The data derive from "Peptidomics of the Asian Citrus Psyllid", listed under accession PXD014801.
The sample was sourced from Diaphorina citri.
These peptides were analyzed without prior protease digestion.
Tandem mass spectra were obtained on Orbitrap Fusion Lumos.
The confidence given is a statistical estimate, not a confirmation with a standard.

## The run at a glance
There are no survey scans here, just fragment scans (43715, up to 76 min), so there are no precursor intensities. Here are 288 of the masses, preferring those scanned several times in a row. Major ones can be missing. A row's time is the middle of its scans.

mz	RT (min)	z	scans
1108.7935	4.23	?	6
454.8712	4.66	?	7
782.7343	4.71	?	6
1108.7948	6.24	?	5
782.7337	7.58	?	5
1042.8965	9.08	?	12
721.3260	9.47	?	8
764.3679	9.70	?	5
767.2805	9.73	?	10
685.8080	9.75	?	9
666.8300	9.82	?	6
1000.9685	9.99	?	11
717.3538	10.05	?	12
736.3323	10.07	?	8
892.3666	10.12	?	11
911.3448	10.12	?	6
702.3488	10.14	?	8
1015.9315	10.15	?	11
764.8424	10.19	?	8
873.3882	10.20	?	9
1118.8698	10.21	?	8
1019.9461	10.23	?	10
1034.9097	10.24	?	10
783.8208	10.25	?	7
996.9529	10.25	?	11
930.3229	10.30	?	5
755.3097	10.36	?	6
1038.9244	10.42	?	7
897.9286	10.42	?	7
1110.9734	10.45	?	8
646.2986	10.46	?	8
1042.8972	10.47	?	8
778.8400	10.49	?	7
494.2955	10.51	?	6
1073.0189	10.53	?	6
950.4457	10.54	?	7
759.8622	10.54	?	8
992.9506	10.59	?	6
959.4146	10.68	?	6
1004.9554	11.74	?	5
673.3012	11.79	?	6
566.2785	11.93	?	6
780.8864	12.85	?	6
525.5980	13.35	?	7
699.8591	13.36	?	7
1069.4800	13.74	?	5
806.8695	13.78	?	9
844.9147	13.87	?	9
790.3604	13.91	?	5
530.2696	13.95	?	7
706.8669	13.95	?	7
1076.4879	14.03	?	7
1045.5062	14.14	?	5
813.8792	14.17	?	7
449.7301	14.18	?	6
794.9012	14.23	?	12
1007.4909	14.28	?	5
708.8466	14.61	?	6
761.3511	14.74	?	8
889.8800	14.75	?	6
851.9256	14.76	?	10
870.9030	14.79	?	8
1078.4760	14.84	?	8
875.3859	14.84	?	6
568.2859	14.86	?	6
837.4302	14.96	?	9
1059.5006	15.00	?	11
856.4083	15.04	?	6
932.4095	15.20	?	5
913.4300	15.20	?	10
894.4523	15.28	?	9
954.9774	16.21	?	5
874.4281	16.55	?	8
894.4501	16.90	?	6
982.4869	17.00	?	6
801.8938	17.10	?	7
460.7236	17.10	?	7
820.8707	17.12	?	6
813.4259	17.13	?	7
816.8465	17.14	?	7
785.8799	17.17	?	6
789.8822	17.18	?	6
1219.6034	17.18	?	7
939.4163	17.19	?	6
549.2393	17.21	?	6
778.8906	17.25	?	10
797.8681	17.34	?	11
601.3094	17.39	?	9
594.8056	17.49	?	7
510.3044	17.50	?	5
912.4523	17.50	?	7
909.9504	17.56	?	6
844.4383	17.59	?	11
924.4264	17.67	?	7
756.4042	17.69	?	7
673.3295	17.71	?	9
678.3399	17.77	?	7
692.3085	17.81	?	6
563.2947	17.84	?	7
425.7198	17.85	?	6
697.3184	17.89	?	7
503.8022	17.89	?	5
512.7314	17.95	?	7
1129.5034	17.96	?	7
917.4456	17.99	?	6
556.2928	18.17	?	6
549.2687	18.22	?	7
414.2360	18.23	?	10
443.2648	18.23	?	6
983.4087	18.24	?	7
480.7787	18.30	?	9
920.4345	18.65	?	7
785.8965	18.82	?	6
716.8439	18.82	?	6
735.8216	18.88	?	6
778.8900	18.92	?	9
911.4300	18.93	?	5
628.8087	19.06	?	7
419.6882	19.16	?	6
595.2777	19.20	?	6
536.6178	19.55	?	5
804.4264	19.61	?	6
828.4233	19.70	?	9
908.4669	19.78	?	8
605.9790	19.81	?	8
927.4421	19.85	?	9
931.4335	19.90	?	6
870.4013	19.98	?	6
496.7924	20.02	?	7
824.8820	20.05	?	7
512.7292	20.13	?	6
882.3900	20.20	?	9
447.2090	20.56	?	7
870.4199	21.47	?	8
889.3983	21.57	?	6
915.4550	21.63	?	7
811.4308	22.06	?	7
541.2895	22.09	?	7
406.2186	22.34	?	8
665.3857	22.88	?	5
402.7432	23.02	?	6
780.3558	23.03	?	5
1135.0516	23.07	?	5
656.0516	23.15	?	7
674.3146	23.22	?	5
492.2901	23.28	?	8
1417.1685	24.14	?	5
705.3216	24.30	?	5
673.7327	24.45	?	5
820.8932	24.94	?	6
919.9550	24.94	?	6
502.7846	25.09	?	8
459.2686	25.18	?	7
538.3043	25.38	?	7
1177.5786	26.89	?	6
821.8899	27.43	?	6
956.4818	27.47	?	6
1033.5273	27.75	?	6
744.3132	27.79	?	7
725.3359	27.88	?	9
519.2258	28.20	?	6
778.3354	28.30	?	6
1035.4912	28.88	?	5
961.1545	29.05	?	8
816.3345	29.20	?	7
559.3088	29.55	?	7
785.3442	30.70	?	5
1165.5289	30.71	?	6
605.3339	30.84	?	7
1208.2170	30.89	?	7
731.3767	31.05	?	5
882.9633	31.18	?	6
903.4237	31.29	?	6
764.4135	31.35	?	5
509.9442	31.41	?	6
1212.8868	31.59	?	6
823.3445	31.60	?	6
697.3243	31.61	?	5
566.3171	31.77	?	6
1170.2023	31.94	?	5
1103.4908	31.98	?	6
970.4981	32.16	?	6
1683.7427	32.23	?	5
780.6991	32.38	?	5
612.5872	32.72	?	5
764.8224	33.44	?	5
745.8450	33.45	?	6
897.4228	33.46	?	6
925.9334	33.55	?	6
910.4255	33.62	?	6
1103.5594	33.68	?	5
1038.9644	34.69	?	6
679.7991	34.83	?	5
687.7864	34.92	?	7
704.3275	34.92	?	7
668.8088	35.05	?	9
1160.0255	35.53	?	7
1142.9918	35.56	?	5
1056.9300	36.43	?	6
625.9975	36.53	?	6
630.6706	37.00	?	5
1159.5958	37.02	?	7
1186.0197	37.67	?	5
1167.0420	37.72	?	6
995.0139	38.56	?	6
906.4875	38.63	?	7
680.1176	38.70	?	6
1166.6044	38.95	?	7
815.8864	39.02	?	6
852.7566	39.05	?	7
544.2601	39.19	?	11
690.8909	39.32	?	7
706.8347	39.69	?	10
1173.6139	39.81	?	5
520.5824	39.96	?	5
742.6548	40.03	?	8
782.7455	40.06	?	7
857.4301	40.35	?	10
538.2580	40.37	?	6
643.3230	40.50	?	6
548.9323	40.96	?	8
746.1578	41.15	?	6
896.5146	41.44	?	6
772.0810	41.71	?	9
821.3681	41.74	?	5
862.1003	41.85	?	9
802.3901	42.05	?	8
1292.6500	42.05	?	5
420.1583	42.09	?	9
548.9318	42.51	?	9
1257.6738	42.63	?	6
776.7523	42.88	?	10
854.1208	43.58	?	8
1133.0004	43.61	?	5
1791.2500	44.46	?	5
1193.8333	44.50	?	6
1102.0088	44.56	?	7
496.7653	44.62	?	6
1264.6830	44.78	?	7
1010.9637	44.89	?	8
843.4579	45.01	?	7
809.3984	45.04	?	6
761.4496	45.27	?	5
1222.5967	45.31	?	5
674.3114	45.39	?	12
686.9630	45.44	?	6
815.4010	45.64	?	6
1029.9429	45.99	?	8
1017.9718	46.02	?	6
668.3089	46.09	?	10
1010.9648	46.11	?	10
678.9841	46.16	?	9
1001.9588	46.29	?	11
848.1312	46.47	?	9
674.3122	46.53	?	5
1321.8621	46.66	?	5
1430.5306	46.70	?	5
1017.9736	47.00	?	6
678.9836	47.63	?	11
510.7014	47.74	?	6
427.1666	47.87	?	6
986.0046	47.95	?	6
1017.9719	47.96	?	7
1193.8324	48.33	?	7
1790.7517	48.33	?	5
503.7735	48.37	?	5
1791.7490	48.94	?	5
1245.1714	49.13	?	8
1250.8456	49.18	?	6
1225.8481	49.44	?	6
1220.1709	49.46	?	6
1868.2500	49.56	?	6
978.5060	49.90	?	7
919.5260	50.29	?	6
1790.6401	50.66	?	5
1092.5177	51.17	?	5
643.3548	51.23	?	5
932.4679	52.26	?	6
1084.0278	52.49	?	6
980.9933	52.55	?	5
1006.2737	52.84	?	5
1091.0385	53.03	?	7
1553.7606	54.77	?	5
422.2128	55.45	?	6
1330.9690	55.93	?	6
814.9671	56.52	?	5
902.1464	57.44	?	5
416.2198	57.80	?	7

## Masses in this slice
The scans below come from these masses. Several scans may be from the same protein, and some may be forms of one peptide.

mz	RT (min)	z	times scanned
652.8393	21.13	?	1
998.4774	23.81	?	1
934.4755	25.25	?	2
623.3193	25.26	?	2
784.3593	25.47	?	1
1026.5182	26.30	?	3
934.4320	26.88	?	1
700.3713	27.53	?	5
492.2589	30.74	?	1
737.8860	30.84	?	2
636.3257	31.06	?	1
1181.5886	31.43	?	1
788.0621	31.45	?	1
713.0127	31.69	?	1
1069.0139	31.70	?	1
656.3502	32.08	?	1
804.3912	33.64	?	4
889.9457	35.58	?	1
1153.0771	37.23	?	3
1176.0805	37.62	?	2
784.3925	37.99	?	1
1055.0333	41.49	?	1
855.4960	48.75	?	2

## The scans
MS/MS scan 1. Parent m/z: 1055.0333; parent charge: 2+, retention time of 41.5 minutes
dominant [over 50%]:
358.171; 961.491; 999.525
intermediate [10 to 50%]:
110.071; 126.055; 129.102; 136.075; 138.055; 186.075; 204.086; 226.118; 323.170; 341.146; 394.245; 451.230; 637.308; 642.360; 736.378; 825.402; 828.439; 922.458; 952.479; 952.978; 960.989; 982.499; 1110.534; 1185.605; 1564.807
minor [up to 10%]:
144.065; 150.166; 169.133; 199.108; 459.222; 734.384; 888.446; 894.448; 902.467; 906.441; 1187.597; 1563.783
Assignment: TSPPQQWVWPPAKFTPQN
Reliability: 0.90
Runners-up: none
From: NADH dehydrogenase [ubiquinone] 1 alpha subcomplex subunit 5-like (LOC108253870, A0A3Q0JKY4)
Identified fragments: y3 (358.171) | y4 (459.222) | y6 (734.384) | y8 (902.467) | y9 (999.525) | y10 (1185.605) | y16++ (960.989) | b9 (1110.534) | y3-NH3 (341.146) | y9-NH3 (982.499) | y16-NH3++ (952.479) | b8-H2O (906.441) | internal PPQ (323.170) | internal PPAK (394.245) | internal PPQQ (451.230) | internal PPQQW (637.308) | internal PPAKFT (642.360) | internal PPQQWV (736.378) | internal PQQWVW (825.402) | y16-NH3++ iso1 (952.978) | y16++ iso1 (961.491)

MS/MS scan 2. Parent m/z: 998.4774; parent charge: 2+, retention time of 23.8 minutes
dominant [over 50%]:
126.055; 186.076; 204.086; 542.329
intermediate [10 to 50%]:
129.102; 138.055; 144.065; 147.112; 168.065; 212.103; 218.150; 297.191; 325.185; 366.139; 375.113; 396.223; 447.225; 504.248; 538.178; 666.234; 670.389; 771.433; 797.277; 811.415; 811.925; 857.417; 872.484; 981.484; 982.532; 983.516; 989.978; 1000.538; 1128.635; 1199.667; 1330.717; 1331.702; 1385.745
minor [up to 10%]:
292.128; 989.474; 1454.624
Assignment: DSGDYQMAKQTTGAPGGLAK
Reliability: 0.99
Runners-up: none
From: Alpha-endosulfine (LOC103520391, A0A1S3DKE3)
Identified fragments: y1 (147.112) | y2 (218.150) | y6 (542.329) | y8 (670.389) | y9 (771.433) | y10 (872.484) | y11 (1000.538) | y12 (1128.635) | y13 (1199.667) | y14 (1330.717) | y16++ (811.415) | b4 (375.113) | b5 (538.178) | b6 (666.234) | b7 (797.277) | b14 (1454.624) | y1-H2O (129.102) | y11-H2O (982.532) | y11-NH3 (983.516) | parent-H2O++ (989.474) | internal PGG (212.103) | internal YQ (292.128) | internal PGGL (325.185) | internal PGGLA (396.223)

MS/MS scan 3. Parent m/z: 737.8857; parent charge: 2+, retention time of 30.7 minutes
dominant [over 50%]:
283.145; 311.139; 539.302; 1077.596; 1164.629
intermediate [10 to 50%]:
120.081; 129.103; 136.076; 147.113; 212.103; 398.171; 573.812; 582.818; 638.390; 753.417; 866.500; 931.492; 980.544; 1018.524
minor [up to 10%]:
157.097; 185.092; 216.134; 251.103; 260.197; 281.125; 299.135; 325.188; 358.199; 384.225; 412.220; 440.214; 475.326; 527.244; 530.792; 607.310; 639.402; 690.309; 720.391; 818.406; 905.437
Assignment: FYSPNIDYSKIK
Reliability: 0.99
Runners-up: none
From: Putative mitochondrial NADH dehydrogenase (Ubiquinone) 1 alpha subcomplex (Q0PXZ1)
Identified fragments: y1 (147.113) | y2 (260.197) | y4 (475.326) | y5 (638.390) | y6 (753.417) | y7 (866.500) | y8 (980.544) | y9 (1077.596) | y9++ (539.302) | y10 (1164.629) | y10++ (582.818) | b2 (311.139) | b3 (398.171) | y1-H2O (129.103) | y9-NH3++ (530.792) | y10-H2O++ (573.812) | a2 (283.145) | internal SP-CO (157.097) | internal SP (185.092) | internal PN (212.103) | internal SK (216.134) | internal YS (251.103) | internal SPN-H2O (281.125) | internal SPN (299.135) | internal PNI (325.188) | internal SPNI (412.220) | internal PNID (440.214) | internal PNIDYS (690.309) | imm(F) (120.081) | imm(Y) (136.076)

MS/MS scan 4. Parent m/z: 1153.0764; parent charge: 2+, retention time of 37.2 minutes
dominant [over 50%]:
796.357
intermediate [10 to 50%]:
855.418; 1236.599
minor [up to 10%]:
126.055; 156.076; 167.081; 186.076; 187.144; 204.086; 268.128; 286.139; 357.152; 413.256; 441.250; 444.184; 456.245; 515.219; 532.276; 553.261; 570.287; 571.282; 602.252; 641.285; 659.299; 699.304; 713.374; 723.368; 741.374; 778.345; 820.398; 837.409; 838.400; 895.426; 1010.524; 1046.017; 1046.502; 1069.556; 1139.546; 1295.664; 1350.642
Assignment: TIPSTPTSGINPPFVPPSASSGGH
Reliability: 0.99
Runners-up: none
From: Alpha-endosulfine (LOC103520391, A0A1S3DKE3)
Identified fragments: y1 (156.076) | y4 (357.152) | y5 (444.184) | y6 (515.219) | y7 (602.252) | y8 (699.304) | y9 (796.357) | y10 (895.426) | y12 (1139.546) | y13 (1236.599) | y14 (1350.642) | y22++ (1046.017) | b11 (1069.556) | y9-H2O (778.345) | y15-H2O++ (723.368) | a2 (187.144) | internal PST-H2O (268.128) | internal PST (286.139) | internal PPFV (441.250) | internal PTSGI (456.245) | internal PTSGIN (570.287)

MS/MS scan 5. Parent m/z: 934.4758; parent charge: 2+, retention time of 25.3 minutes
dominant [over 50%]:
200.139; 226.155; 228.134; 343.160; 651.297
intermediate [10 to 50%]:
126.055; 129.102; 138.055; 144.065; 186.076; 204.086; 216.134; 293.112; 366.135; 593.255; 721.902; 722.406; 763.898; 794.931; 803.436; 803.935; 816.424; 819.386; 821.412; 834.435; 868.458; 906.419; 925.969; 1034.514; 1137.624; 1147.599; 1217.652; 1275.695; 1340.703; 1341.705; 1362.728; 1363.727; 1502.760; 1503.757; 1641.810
Assignment: NIDYSKIKSPAPKYED
Reliability: 0.99
Runners-up: none
From: Putative mitochondrial NADH dehydrogenase (Ubiquinone) 1 alpha subcomplex (Q0PXZ1)
Identified fragments: y5 (651.297) | y7 (819.386) | y8 (906.419) | y9 (1034.514) | y10 (1147.599) | y11 (1275.695) | y12 (1362.728) | b2 (228.134) | b3 (343.160) | b5 (593.255) | b7 (834.435) | b11 (1217.652) | b13++ (721.902) | b14++ (803.436) | b7-H2O (816.424) | a2 (200.139) | parent-NH3++ (925.969) | internal SK (216.134) | internal PK (226.155) | internal YE (293.112) | b13++ iso1 (722.406) | b14++ iso1 (803.935) | y12 iso1 (1363.727)

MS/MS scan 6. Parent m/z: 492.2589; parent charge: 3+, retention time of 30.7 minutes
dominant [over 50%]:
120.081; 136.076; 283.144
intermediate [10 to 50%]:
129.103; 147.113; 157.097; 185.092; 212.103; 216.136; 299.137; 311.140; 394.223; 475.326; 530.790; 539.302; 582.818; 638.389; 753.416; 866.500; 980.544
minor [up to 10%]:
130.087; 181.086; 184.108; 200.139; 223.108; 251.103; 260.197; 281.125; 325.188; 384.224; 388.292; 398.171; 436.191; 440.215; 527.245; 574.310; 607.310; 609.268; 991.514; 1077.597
The same neutral mass as scan 3, at another charge and at about the same time. The peaks in common include that scan's y4, y5, y6, y7, y8, y9, y9++ and y10++.
Assignment: FYSPNIDYSKIK
Reliability: 0.99
Runners-up: none
From: Putative mitochondrial NADH dehydrogenase (Ubiquinone) 1 alpha subcomplex (Q0PXZ1)
Identified fragments: y1 (147.113) | y2 (260.197) | y3 (388.292) | y4 (475.326) | y5 (638.389) | y6 (753.416) | y7 (866.500) | y8 (980.544) | y9 (1077.597) | y9++ (539.302) | y10++ (582.818) | b2 (311.140) | b3 (398.171) | b5 (609.268) | y1-H2O (129.103) | y1-NH3 (130.087) | y9-NH3++ (530.790) | y10-NH3++ (574.310) | a2 (283.144) | internal SP-CO (157.097) | internal PN-CO (184.108) | internal SP (185.092) | internal PN (212.103) | internal SK (216.136) | internal YS-CO (223.108) | internal YS (251.103) | internal SPN-H2O (281.125) | internal SPN (299.137) | internal PNI (325.188) | internal PNID (440.215) | imm(F) (120.081) | imm(Y) (136.076)

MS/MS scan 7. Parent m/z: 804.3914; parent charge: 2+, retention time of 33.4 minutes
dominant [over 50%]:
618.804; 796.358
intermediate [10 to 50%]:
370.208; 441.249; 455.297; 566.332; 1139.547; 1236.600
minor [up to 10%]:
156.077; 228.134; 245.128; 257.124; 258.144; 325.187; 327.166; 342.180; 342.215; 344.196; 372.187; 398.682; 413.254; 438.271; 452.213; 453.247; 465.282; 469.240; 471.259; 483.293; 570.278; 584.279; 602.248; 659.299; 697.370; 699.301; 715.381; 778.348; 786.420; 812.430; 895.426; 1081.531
Compared with scan 4, this peptide measures about 697.37 Da lighter. The peaks in common include that scan's y1, y7, y8, y9, y10, y12 and y13. Moved by the same mass: that scan's b11 to 372.187 (b4 here).
Assignment: SGINPPFVPPSASSGGH
Reliability: 0.99
Runners-up: none
From: Alpha-endosulfine (LOC103520391, A0A1S3DKE3)
Identified fragments: y1 (156.077) | y7 (602.248) | y8 (699.301) | y9 (796.358) | y9++ (398.682) | y10 (895.426) | y12 (1139.547) | y12++ (570.278) | y13 (1236.600) | y13++ (618.804) | b3 (258.144) | b4 (372.187) | b5 (469.240) | b8 (812.430) | y9-H2O (778.348) | b5-NH3 (452.213) | a4 (344.196) | internal IN (228.134) | internal PF (245.128) | internal INP (325.187) | internal PPF (342.180) | internal PPFV (441.249)

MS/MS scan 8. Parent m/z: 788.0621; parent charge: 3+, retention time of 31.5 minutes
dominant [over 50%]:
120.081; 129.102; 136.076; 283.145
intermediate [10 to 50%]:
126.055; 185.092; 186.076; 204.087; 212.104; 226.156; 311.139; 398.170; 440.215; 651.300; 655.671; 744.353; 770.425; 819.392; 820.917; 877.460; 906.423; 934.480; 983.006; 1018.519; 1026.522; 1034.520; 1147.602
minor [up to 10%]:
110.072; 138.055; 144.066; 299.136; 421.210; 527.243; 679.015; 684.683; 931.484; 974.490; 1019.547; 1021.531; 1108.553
Relative to scan 5, this peptide measures about 494.23 Da heavier. Shared peaks include scan 5's y5, y7, y8, y9 and y10.
Assignment: FYSPNIDYSKIKSPAPKYED
Reliability: 0.99
Runners-up: none
From: Putative mitochondrial NADH dehydrogenase (Ubiquinone) 1 alpha subcomplex (Q0PXZ1)
Identified fragments: y5 (651.300) | y7 (819.392) | y8 (906.423) | y9 (1034.520) | y10 (1147.602) | y15++ (877.460) | y16++ (934.480) | y17++ (983.006) | y17+++ (655.671) | y18++ (1026.522) | y18+++ (684.683) | b2 (311.139) | b3 (398.170) | b14++ (820.917) | y17-NH3++ (974.490) | a2 (283.145) | internal SP (185.092) | internal PN (212.104) | internal PK (226.156) | internal SPN (299.136) | internal KYE (421.210) | internal PNID (440.215) | imm(F) (120.081) | imm(Y) (136.076)

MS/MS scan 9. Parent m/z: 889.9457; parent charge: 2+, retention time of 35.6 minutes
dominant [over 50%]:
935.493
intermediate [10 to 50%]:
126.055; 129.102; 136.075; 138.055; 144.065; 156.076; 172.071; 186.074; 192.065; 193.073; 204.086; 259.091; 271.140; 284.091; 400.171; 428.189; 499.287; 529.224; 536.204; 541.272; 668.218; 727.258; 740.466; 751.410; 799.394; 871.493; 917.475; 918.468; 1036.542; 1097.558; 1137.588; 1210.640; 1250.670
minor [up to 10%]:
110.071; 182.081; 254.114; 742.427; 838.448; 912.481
Assignment: NGVEELTTPSPILTNGH
Reliability: 0.99
Runners-up: none
From: Proteoglycan 4 (LOC103512155, A0A3Q0IZ37)
Identified fragments: y1 (156.076) | y4 (428.189) | y5 (541.272) | y7 (751.410) | y8 (838.448) | y9 (935.493) | y10 (1036.542) | y11 (1137.588) | y12 (1250.670) | b2 (172.071) | b3 (271.140) | b5 (529.224) | y9-H2O (917.475) | y9-NH3 (918.468) | b3-NH3 (254.114) | internal EE (259.091) | imm(H) (110.071)

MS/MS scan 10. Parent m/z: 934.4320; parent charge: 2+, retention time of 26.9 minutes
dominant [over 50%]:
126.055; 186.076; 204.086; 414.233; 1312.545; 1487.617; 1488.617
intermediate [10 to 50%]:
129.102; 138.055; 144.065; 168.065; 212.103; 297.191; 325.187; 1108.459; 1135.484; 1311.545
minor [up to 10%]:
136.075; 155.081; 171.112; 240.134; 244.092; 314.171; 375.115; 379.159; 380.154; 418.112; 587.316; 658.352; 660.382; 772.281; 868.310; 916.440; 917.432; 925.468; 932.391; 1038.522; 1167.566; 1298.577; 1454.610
Against scan 2, the neutral mass is about 128.09 Da lighter. Shared peaks include scan 2's b4 and b14. Moved by the same mass: that scan's y6 to 414.233 (y5 here).
Assignment: DSGDYQMAKQTTGAPGGLA
Reliability: 0.60
Runners-up: none
From: Alpha-endosulfine (LOC103520391, A0A1S3DKE3), if the peptide is right
Identified fragments: y5 (414.233) | b4 (375.115) | b8 (868.310) | b14 (1454.610) | imm(Y) (136.075)

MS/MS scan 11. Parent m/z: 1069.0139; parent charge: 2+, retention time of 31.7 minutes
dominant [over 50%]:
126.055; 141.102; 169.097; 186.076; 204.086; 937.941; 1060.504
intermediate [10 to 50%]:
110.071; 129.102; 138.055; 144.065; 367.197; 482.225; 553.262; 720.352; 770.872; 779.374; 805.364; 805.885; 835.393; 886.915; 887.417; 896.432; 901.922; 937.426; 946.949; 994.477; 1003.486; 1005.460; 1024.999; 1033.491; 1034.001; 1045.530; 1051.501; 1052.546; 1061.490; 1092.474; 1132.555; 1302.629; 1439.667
Assignment: APPTADHDSISPLHTSYTLN
Reliability: 0.99
Runners-up: none
From: Ankyrin-3-like (LOC103505993, A0A3Q0IL42)
Identified fragments: y7 (835.393) | y9 (1045.530) | y10 (1132.555) | y19++ (1033.491) | b2 (169.097) | b4 (367.197) | b6 (553.262) | b10 (1005.460) | b13 (1302.629) | b14++ (720.352) | b15++ (770.872) | b17-H2O++ (886.915) | b18-H2O++ (937.426) | a2 (141.102) | parent-NH3++ (1060.504) | internal PPTAD (482.225) | imm(H) (110.071) | b17-H2O++ iso1 (887.417) | y19++ iso1 (1034.001)

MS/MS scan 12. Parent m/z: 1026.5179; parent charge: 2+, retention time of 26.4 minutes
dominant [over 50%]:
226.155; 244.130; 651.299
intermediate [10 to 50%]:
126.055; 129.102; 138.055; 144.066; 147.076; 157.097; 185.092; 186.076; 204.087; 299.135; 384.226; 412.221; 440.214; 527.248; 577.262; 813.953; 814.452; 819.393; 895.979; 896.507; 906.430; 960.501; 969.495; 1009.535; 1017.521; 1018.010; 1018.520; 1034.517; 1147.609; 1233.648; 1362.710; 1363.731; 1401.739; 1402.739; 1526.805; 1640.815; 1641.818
Compared with scan 5, the neutral mass is about 184.08 Da heavier. Shared peaks include that scan's y5, y7, y8, y9, y10 and y12. Shifted by that mass, divided by the ion's charge: that scan's b2 to 412.221 (b4 here), b3 to 527.248 (b5 here), b7 to 1018.520 (b9 here), b11 to 1401.739 (b13 here), b13++ to 813.953 (b15++ here).
Assignment: SPNIDYSKIKSPAPKYED
Reliability: 0.99
Runners-up: none
From: Putative mitochondrial NADH dehydrogenase (Ubiquinone) 1 alpha subcomplex (Q0PXZ1)
Identified fragments: y5 (651.299) | y7 (819.393) | y8 (906.430) | y9 (1034.517) | y10 (1147.609) | y12 (1362.710) | y14 (1640.815) | b2 (185.092) | b3 (299.135) | b4 (412.221) | b5 (527.248) | b9 (1018.520) | b11 (1233.648) | b13 (1401.739) | b15++ (813.953) | a2 (157.097) | a4 (384.226) | parent-H2O++ (1017.521) | parent-NH3++ (1018.010) | internal PK (226.155) | internal PNID (440.214) | b15++ iso1 (814.452) | b13 iso1 (1402.739) | y14 iso1 (1641.818)

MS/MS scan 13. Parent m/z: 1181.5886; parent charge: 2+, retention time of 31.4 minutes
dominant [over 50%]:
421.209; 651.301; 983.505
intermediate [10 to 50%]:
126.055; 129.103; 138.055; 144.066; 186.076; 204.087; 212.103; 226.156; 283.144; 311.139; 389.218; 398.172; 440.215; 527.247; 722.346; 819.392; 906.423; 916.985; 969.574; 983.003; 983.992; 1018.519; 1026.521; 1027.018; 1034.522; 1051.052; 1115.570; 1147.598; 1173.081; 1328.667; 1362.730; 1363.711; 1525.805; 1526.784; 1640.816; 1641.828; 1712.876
The same neutral mass as scan 8, in a different charge state and at about the same time. Shared peaks include scan 8's b3, y5, y7, y8, y9, y10, y17++ and y18++.
Assignment: FYSPNIDYSKIKSPAPKYED
Reliability: 0.99
Runners-up: none
From: Putative mitochondrial NADH dehydrogenase (Ubiquinone) 1 alpha subcomplex (Q0PXZ1)
Identified fragments: y5 (651.301) | y7 (819.392) | y8 (906.423) | y9 (1034.522) | y10 (1147.598) | y12 (1362.730) | y13 (1525.805) | y17++ (983.003) | y18++ (1026.521) | b2 (311.139) | b3 (398.172) | b6 (722.346) | b11 (1328.667) | b14 (1640.816) | a2 (283.144) | parent-NH3++ (1173.081) | internal PN (212.103) | internal PK (226.156) | internal PKY (389.218) | internal KYE (421.209) | internal PNID (440.215) | y17++ iso1 (983.505) | y18++ iso1 (1027.018) | b14 iso1 (1641.828)

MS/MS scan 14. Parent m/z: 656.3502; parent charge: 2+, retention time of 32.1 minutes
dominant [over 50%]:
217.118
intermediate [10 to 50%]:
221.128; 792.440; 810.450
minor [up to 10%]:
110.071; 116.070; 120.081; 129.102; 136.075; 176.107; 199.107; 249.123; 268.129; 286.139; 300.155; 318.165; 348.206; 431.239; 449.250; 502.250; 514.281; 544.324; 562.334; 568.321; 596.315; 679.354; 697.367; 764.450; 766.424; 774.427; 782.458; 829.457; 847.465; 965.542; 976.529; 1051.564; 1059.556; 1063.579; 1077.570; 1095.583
Assignment: FTPLHTIPSTPT
Reliability: 0.98
Runners-up: none
From: Alpha-endosulfine (LOC103520391, A0A1S3DKE3)
Identified fragments: y2 (217.118) | y3 (318.165) | y5 (502.250) | y10 (1063.579) | b2 (249.123) | b5 (596.315) | b6 (697.367) | b7 (810.450) | b10 (1095.583) | y2-H2O (199.107) | y3-H2O (300.155) | b6-H2O (679.354) | b7-H2O (792.440) | b9-H2O (976.529) | b10-H2O (1077.570) | a2 (221.128) | a5 (568.321) | a7 (782.458) | internal PST-H2O (268.129) | internal PST (286.139) | internal TPLH (449.250) | internal PLHTI (562.334) | imm(H) (110.071) | imm(F) (120.081)

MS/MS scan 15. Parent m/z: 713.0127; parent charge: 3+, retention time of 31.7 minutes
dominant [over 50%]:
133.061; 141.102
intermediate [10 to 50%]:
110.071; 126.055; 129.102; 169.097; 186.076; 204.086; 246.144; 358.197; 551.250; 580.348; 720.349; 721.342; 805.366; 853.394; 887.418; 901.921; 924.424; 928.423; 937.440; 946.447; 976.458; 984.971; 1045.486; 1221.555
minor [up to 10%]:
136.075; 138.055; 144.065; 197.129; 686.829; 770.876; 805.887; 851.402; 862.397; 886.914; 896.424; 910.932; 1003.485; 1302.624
The same neutral mass as scan 11, at another charge and at about the same time. The peaks in common include that scan's b2, b13, b14++ and b15++.
Assignment: APPTADHDSISPLHTSYTLN
Reliability: 0.90
Runners-up: none
From: Ankyrin-3-like (LOC103505993, A0A3Q0IL42)
Identified fragments: y1 (133.061) | y2 (246.144) | y18++ (984.971) | b2 (169.097) | b13 (1302.624) | b14++ (720.349) | b15++ (770.876) | b18++ (946.447) | y18-NH3++ (976.458) | b17-H2O++ (886.914) | b18-H2O++ (937.440) | a2 (141.102) | imm(H) (110.071) | imm(Y) (136.075) | b17-H2O++ iso1 (887.418)

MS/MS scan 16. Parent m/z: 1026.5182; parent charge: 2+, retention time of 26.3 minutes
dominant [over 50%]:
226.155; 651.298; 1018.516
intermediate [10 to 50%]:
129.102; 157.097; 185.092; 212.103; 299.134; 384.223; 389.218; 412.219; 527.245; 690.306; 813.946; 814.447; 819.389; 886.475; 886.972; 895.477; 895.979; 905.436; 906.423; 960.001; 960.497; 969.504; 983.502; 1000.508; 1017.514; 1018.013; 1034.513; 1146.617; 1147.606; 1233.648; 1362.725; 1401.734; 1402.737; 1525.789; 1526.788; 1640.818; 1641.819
Same precursor as scan 12 and at about the same time. Shared peaks include scan 12's b15++, y5, y7, y8, y9, y10, y12 and y14.
Assignment: SPNIDYSKIKSPAPKYED
Reliability: 0.99
Runners-up: none
From: Putative mitochondrial NADH dehydrogenase (Ubiquinone) 1 alpha subcomplex (Q0PXZ1)
Identified fragments: y5 (651.298) | y7 (819.389) | y8 (906.423) | y9 (1034.513) | y10 (1147.606) | y12 (1362.725) | y13 (1525.789) | y14 (1640.818) | b2 (185.092) | b3 (299.134) | b4 (412.219) | b5 (527.245) | b6 (690.306) | b8 (905.436) | b9 (1018.516) | b10 (1146.617) | b11 (1233.648) | b13 (1401.734) | b15++ (813.946) | b16++ (895.477) | b17++ (960.001) | b9-H2O (1000.508) | b16-H2O++ (886.475) | b16-NH3++ (886.972) | a2 (157.097) | a4 (384.223) | parent-H2O++ (1017.514) | parent-NH3++ (1018.013) | internal PN (212.103) | internal PK (226.155) | internal PKY (389.218) | b15++ iso1 (814.447) | b16++ iso1 (895.979) | b17++ iso1 (960.497) | b13 iso1 (1402.737) | y13 iso1 (1526.788) | y14 iso1 (1641.819)

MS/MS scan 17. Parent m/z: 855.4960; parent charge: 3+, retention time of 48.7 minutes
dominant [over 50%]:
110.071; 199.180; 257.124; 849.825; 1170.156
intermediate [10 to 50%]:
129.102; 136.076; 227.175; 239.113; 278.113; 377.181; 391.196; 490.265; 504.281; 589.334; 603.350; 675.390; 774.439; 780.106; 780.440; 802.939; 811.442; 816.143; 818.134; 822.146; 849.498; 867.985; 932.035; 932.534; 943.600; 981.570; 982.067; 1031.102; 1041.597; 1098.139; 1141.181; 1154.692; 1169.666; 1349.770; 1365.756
Assignment: IIGGYVVKLGSQPWIARIGSVIHT
Reliability: 0.90
Runners-up: none
From: CLIP domain-containing serine protease 2-like isoform X1 (LOC103515258, A0A3Q0JAT2)
Identified fragments: y2 (257.124) | y12 (1349.770) | y12++ (675.390) | y15++ (811.442) | y16++ (867.985) | y17++ (932.035) | y18++ (981.570) | y19++ (1031.102) | y22++ (1169.666) | y22+++ (780.106) | b2 (227.175) | b5 (504.281) | b6 (603.350) | b9 (943.600) | b21++ (1098.139) | b22++ (1154.692) | y2-H2O (239.113) | y15-NH3++ (802.939) | a2 (199.180) | parent-H2O+++ (849.498) | parent-NH3+++ (849.825) | internal GGY (278.113) | internal GGYV (377.181) | internal IGGY (391.196) | imm(H) (110.071) | imm(Y) (136.076) | y22+++ iso1 (780.440) | y17++ iso1 (932.534) | y18++ iso1 (982.067)

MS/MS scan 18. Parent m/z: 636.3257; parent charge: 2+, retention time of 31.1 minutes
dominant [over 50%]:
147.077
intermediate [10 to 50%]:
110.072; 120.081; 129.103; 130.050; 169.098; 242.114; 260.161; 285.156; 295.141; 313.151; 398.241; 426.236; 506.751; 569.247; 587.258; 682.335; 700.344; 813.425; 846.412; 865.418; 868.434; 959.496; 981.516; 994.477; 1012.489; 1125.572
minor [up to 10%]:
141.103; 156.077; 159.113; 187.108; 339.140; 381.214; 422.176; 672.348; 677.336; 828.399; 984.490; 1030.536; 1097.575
Assignment: SGPAIGGHSTFLQ
Reliability: 0.99
Runners-up: none
From: Alpha-endosulfine (LOC103520391, A0A1S3DKE3)
Identified fragments: y1 (147.077) | y2 (260.161) | y8 (846.412) | y9 (959.496) | y10 (1030.536) | b3 (242.114) | b4 (313.151) | b5 (426.236) | b8 (677.336) | b10 (865.418) | b11 (1012.489) | b11++ (506.751) | b12 (1125.572) | y1-NH3 (130.050) | y8-H2O (828.399) | b4-H2O (295.141) | b11-H2O (994.477) | a4 (285.156) | a5 (398.241) | a11 (984.490) | a12 (1097.575) | internal PA-CO (141.103) | internal PA (169.098) | internal GGHS (339.140) | imm(H) (110.072) | imm(F) (120.081)

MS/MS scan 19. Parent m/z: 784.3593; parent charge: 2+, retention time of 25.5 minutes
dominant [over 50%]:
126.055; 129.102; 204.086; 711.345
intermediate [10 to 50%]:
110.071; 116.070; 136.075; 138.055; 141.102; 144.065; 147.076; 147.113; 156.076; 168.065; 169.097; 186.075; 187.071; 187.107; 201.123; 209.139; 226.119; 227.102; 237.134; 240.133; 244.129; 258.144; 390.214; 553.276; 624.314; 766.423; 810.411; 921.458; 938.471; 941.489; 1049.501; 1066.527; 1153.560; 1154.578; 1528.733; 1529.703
Assignment: GENNSQQVSAYGWK
Reliability: 0.99
Runners-up: none
From: UTP--glucose-1-phosphate uridylyltransferase-like (LOC103516544, A0A3Q0JDB0)
Identified fragments: y1 (147.113) | y3 (390.214) | y4 (553.276) | y5 (624.314) | y6 (711.345) | y7 (810.411) | y8 (938.471) | y9 (1066.527) | y10 (1153.560) | b2 (187.071) | y1-H2O (129.102) | y9-NH3 (1049.501) | internal VSA-H2O (240.133) | internal VSA (258.144) | imm(Y) (136.075)

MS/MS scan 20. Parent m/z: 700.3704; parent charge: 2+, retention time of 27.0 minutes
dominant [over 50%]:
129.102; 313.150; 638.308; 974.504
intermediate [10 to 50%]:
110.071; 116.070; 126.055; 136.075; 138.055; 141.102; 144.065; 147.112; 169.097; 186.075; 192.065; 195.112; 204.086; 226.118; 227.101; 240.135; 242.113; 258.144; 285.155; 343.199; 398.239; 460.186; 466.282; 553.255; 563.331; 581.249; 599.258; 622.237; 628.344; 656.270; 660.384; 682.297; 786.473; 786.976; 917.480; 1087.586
Compared with scan 18, the neutral mass is about 128.09 Da heavier. The peaks in common include that scan's b3 and b4. Shifted by that mass: that scan's y8 to 974.504 (y9 here), y9 to 1087.586 (y10 here).
Assignment: SGPAIGGHSTFLQK
Reliability: 0.90
Runners-up: none
From: Alpha-endosulfine (LOC103520391, A0A1S3DKE3)
Identified fragments: y1 (147.112) | y8 (917.480) | y9 (974.504) | y10 (1087.586) | y12++ (628.344) | b3 (242.113) | b4 (313.150) | y1-H2O (129.102) | y2-NH3 (258.144) | a4 (285.155) | internal GPA (226.118) | imm(H) (110.071)

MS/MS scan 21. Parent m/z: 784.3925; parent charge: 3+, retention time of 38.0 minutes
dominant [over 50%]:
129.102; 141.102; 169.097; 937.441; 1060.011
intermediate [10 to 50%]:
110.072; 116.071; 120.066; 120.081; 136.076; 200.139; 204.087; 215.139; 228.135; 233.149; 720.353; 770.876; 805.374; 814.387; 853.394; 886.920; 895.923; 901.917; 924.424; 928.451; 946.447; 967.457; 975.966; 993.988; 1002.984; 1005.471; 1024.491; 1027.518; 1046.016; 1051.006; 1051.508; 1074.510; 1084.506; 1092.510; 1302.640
Compared with scan 15, the neutral mass is about 214.14 Da heavier. Recurring here: that scan's b2, b13, b14++, b15++ and b18++.
Assignment: APPTADHDSISPLHTSYTLNLT
Reliability: 0.99
Runners-up: none
From: Ankyrin-3-like (LOC103505993, A0A3Q0IL42)
Identified fragments: y1 (120.066) | y2 (233.149) | b2 (169.097) | b10 (1005.471) | b11 (1092.510) | b13 (1302.640) | b14++ (720.353) | b15++ (770.876) | b16++ (814.387) | b17++ (895.923) | b18++ (946.447) | b19++ (1002.984) | b20++ (1060.011) | y2-H2O (215.139) | b16-H2O++ (805.374) | b17-H2O++ (886.920) | b18-H2O++ (937.441) | b19-H2O++ (993.988) | b20-H2O++ (1051.006) | b20-NH3++ (1051.508) | a2 (141.102) | internal LN-CO (200.139) | internal LN (228.135) | imm(H) (110.072) | imm(Y) (136.076)

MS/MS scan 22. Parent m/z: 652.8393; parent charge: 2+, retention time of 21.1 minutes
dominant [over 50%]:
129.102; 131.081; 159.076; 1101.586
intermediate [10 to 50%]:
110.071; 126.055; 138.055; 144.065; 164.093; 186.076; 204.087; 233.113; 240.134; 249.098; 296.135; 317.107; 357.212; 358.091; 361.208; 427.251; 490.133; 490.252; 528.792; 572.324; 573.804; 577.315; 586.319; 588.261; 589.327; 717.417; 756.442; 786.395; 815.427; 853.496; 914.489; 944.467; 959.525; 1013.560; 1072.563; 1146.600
Assignment: SASDNLKVEKVD
Reliability: 0.99
Runners-up: none
From: UPF0729 protein AAEL015238 (LOC103519775, A0A1S3DKV4)
Identified fragments: y2 (233.113) | y3 (361.208) | y4 (490.252) | y6 (717.417) | y10 (1146.600) | y10++ (573.804) | b2 (159.076) | b6 (588.261) | b8 (815.427) | b9 (944.467) | b10 (1072.563) | b11++ (586.319) | b11-H2O++ (577.315) | a2 (131.081) | internal SDN (317.107) | internal KVE (357.212)

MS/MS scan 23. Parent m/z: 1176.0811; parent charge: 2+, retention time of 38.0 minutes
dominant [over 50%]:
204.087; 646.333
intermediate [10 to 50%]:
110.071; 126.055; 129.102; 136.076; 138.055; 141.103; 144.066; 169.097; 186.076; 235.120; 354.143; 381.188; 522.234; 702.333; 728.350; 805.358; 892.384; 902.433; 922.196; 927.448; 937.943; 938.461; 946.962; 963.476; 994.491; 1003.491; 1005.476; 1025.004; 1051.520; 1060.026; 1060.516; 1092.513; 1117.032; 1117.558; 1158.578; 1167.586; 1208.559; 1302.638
Same neutral mass as scan 21, at another charge and at about the same time. Shared peaks include scan 21's b2, b10, b11, b13 and b20++.
Assignment: APPTADHDSISPLHTSYTLNLT
Reliability: 0.90
Runners-up: none
From: Ankyrin-3-like (LOC103505993, A0A3Q0IL42)
Identified fragments: b2 (169.097) | b8 (805.358) | b9 (892.384) | b10 (1005.476) | b11 (1092.513) | b13 (1302.638) | b20++ (1060.026) | b20-NH3++ (1051.520) | a2 (141.103) | parent-NH3++ (1167.586) | internal PTADH (522.234) | imm(H) (110.071) | imm(Y) (136.076)

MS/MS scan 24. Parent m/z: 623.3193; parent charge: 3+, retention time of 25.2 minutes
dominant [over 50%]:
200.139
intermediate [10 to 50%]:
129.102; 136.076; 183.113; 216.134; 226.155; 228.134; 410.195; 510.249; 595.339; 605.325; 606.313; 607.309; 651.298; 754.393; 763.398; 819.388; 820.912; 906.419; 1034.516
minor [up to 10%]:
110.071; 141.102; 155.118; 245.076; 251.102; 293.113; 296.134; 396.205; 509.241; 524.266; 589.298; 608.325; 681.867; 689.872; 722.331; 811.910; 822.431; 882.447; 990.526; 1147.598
The same neutral mass as scan 5, at another charge and at about the same time. The peaks in common include that scan's b2, y5, y7, y8, y9 and y10.
Assignment: NIDYSKIKSPAPKYED
Reliability: 0.99
Runners-up: none
From: Putative mitochondrial NADH dehydrogenase (Ubiquinone) 1 alpha subcomplex (Q0PXZ1)
Identified fragments: y5 (651.298) | y6 (722.331) | y7 (819.388) | y7++ (410.195) | y8 (906.419) | y9 (1034.516) | y10 (1147.598) | y12++ (681.867) | y13++ (763.398) | y14++ (820.912) | b2 (228.134) | y2-H2O (245.076) | y13-H2O++ (754.393) | y14-H2O++ (811.910) | a2 (200.139) | internal SK (216.134) | internal PK (226.155) | internal YS (251.102) | internal YE (293.113) | imm(Y) (136.076)

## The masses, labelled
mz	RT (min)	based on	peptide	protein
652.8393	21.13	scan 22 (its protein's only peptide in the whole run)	SASDNLKVEKVD	UPF0729 protein AAEL015238 (A0A1S3DKV4) (rests on one peptide)
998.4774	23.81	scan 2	DSGDYQMAKQTTGAPGGLAK	Alpha-endosulfine (A0A1S3DKE3)
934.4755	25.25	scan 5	NIDYSKIKSPAPKYED	Putative mitochondrial NADH dehydrogenase (Ubiquinone) 1 alpha subcomplex (Q0PXZ1)
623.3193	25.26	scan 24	NIDYSKIKSPAPKYED	Putative mitochondrial NADH dehydrogenase (Ubiquinone) 1 alpha subcomplex (Q0PXZ1)
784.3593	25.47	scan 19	GENNSQQVSAYGWK	UTP--glucose-1-phosphate uridylyltransferase-like (A0A3Q0JDB0)
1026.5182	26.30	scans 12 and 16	SPNIDYSKIKSPAPKYED	Putative mitochondrial NADH dehydrogenase (Ubiquinone) 1 alpha subcomplex (Q0PXZ1)
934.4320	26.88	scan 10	DSGDYQMAKQTTGAPGGLA (uncertain)	Alpha-endosulfine (A0A1S3DKE3), if the peptide is right
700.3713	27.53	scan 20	SGPAIGGHSTFLQK	Alpha-endosulfine (A0A1S3DKE3)
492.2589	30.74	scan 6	FYSPNIDYSKIK	Putative mitochondrial NADH dehydrogenase (Ubiquinone) 1 alpha subcomplex (Q0PXZ1)
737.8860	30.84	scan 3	FYSPNIDYSKIK	Putative mitochondrial NADH dehydrogenase (Ubiquinone) 1 alpha subcomplex (Q0PXZ1)
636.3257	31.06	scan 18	SGPAIGGHSTFLQ	Alpha-endosulfine (A0A1S3DKE3)
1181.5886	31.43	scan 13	FYSPNIDYSKIKSPAPKYED	Putative mitochondrial NADH dehydrogenase (Ubiquinone) 1 alpha subcomplex (Q0PXZ1)
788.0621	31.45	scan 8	FYSPNIDYSKIKSPAPKYED	Putative mitochondrial NADH dehydrogenase (Ubiquinone) 1 alpha subcomplex (Q0PXZ1)
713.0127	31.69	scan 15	APPTADHDSISPLHTSYTLN	Ankyrin-3-like (A0A3Q0IL42)
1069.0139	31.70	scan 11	APPTADHDSISPLHTSYTLN	Ankyrin-3-like (A0A3Q0IL42)
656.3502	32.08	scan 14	FTPLHTIPSTPT	Alpha-endosulfine (A0A1S3DKE3)
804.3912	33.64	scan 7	SGINPPFVPPSASSGGH	Alpha-endosulfine (A0A1S3DKE3)
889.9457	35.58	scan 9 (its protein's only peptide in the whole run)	NGVEELTTPSPILTNGH	Proteoglycan 4 (A0A3Q0IZ37) (rests on one peptide)
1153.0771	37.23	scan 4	TIPSTPTSGINPPFVPPSASSGGH	Alpha-endosulfine (A0A1S3DKE3)
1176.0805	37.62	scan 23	APPTADHDSISPLHTSYTLNLT	Ankyrin-3-like (A0A3Q0IL42)
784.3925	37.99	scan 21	APPTADHDSISPLHTSYTLNLT	Ankyrin-3-like (A0A3Q0IL42)
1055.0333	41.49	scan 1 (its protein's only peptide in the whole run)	TSPPQQWVWPPAKFTPQN	NADH dehydrogenase [ubiquinone] 1 alpha subcomplex subunit 5-like (A0A3Q0JKY4) (rests on one peptide)
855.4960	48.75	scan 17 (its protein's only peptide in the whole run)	IIGGYVVKLGSQPWIARIGSVIHT	CLIP domain-containing serine protease 2-like isoform X1 (A0A3Q0JAT2) (rests on one peptide)

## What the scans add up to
- Scans 2, 4, 7, 14, 18 and 20: 6 peptides of Alpha-endosulfine (LOC103520391, A0A1S3DKE3). These scans cover residues 49-62, 72-91 and 129-157 of its 157 residues. Scan 10 may belong here too.
- Scans 3, 5, 6, 8, 12, 13, 16 and 24: 4 peptides of Putative mitochondrial NADH dehydrogenase (Ubiquinone) 1 alpha subcomplex (Q0PXZ1). These scans cover residues 65-84 of its 84 residues.
- Scans 11, 15, 21 and 23: 2 peptides of Ankyrin-3-like (LOC103505993, A0A3Q0IL42). These scans cover residues 661-682 of its 2708 residues.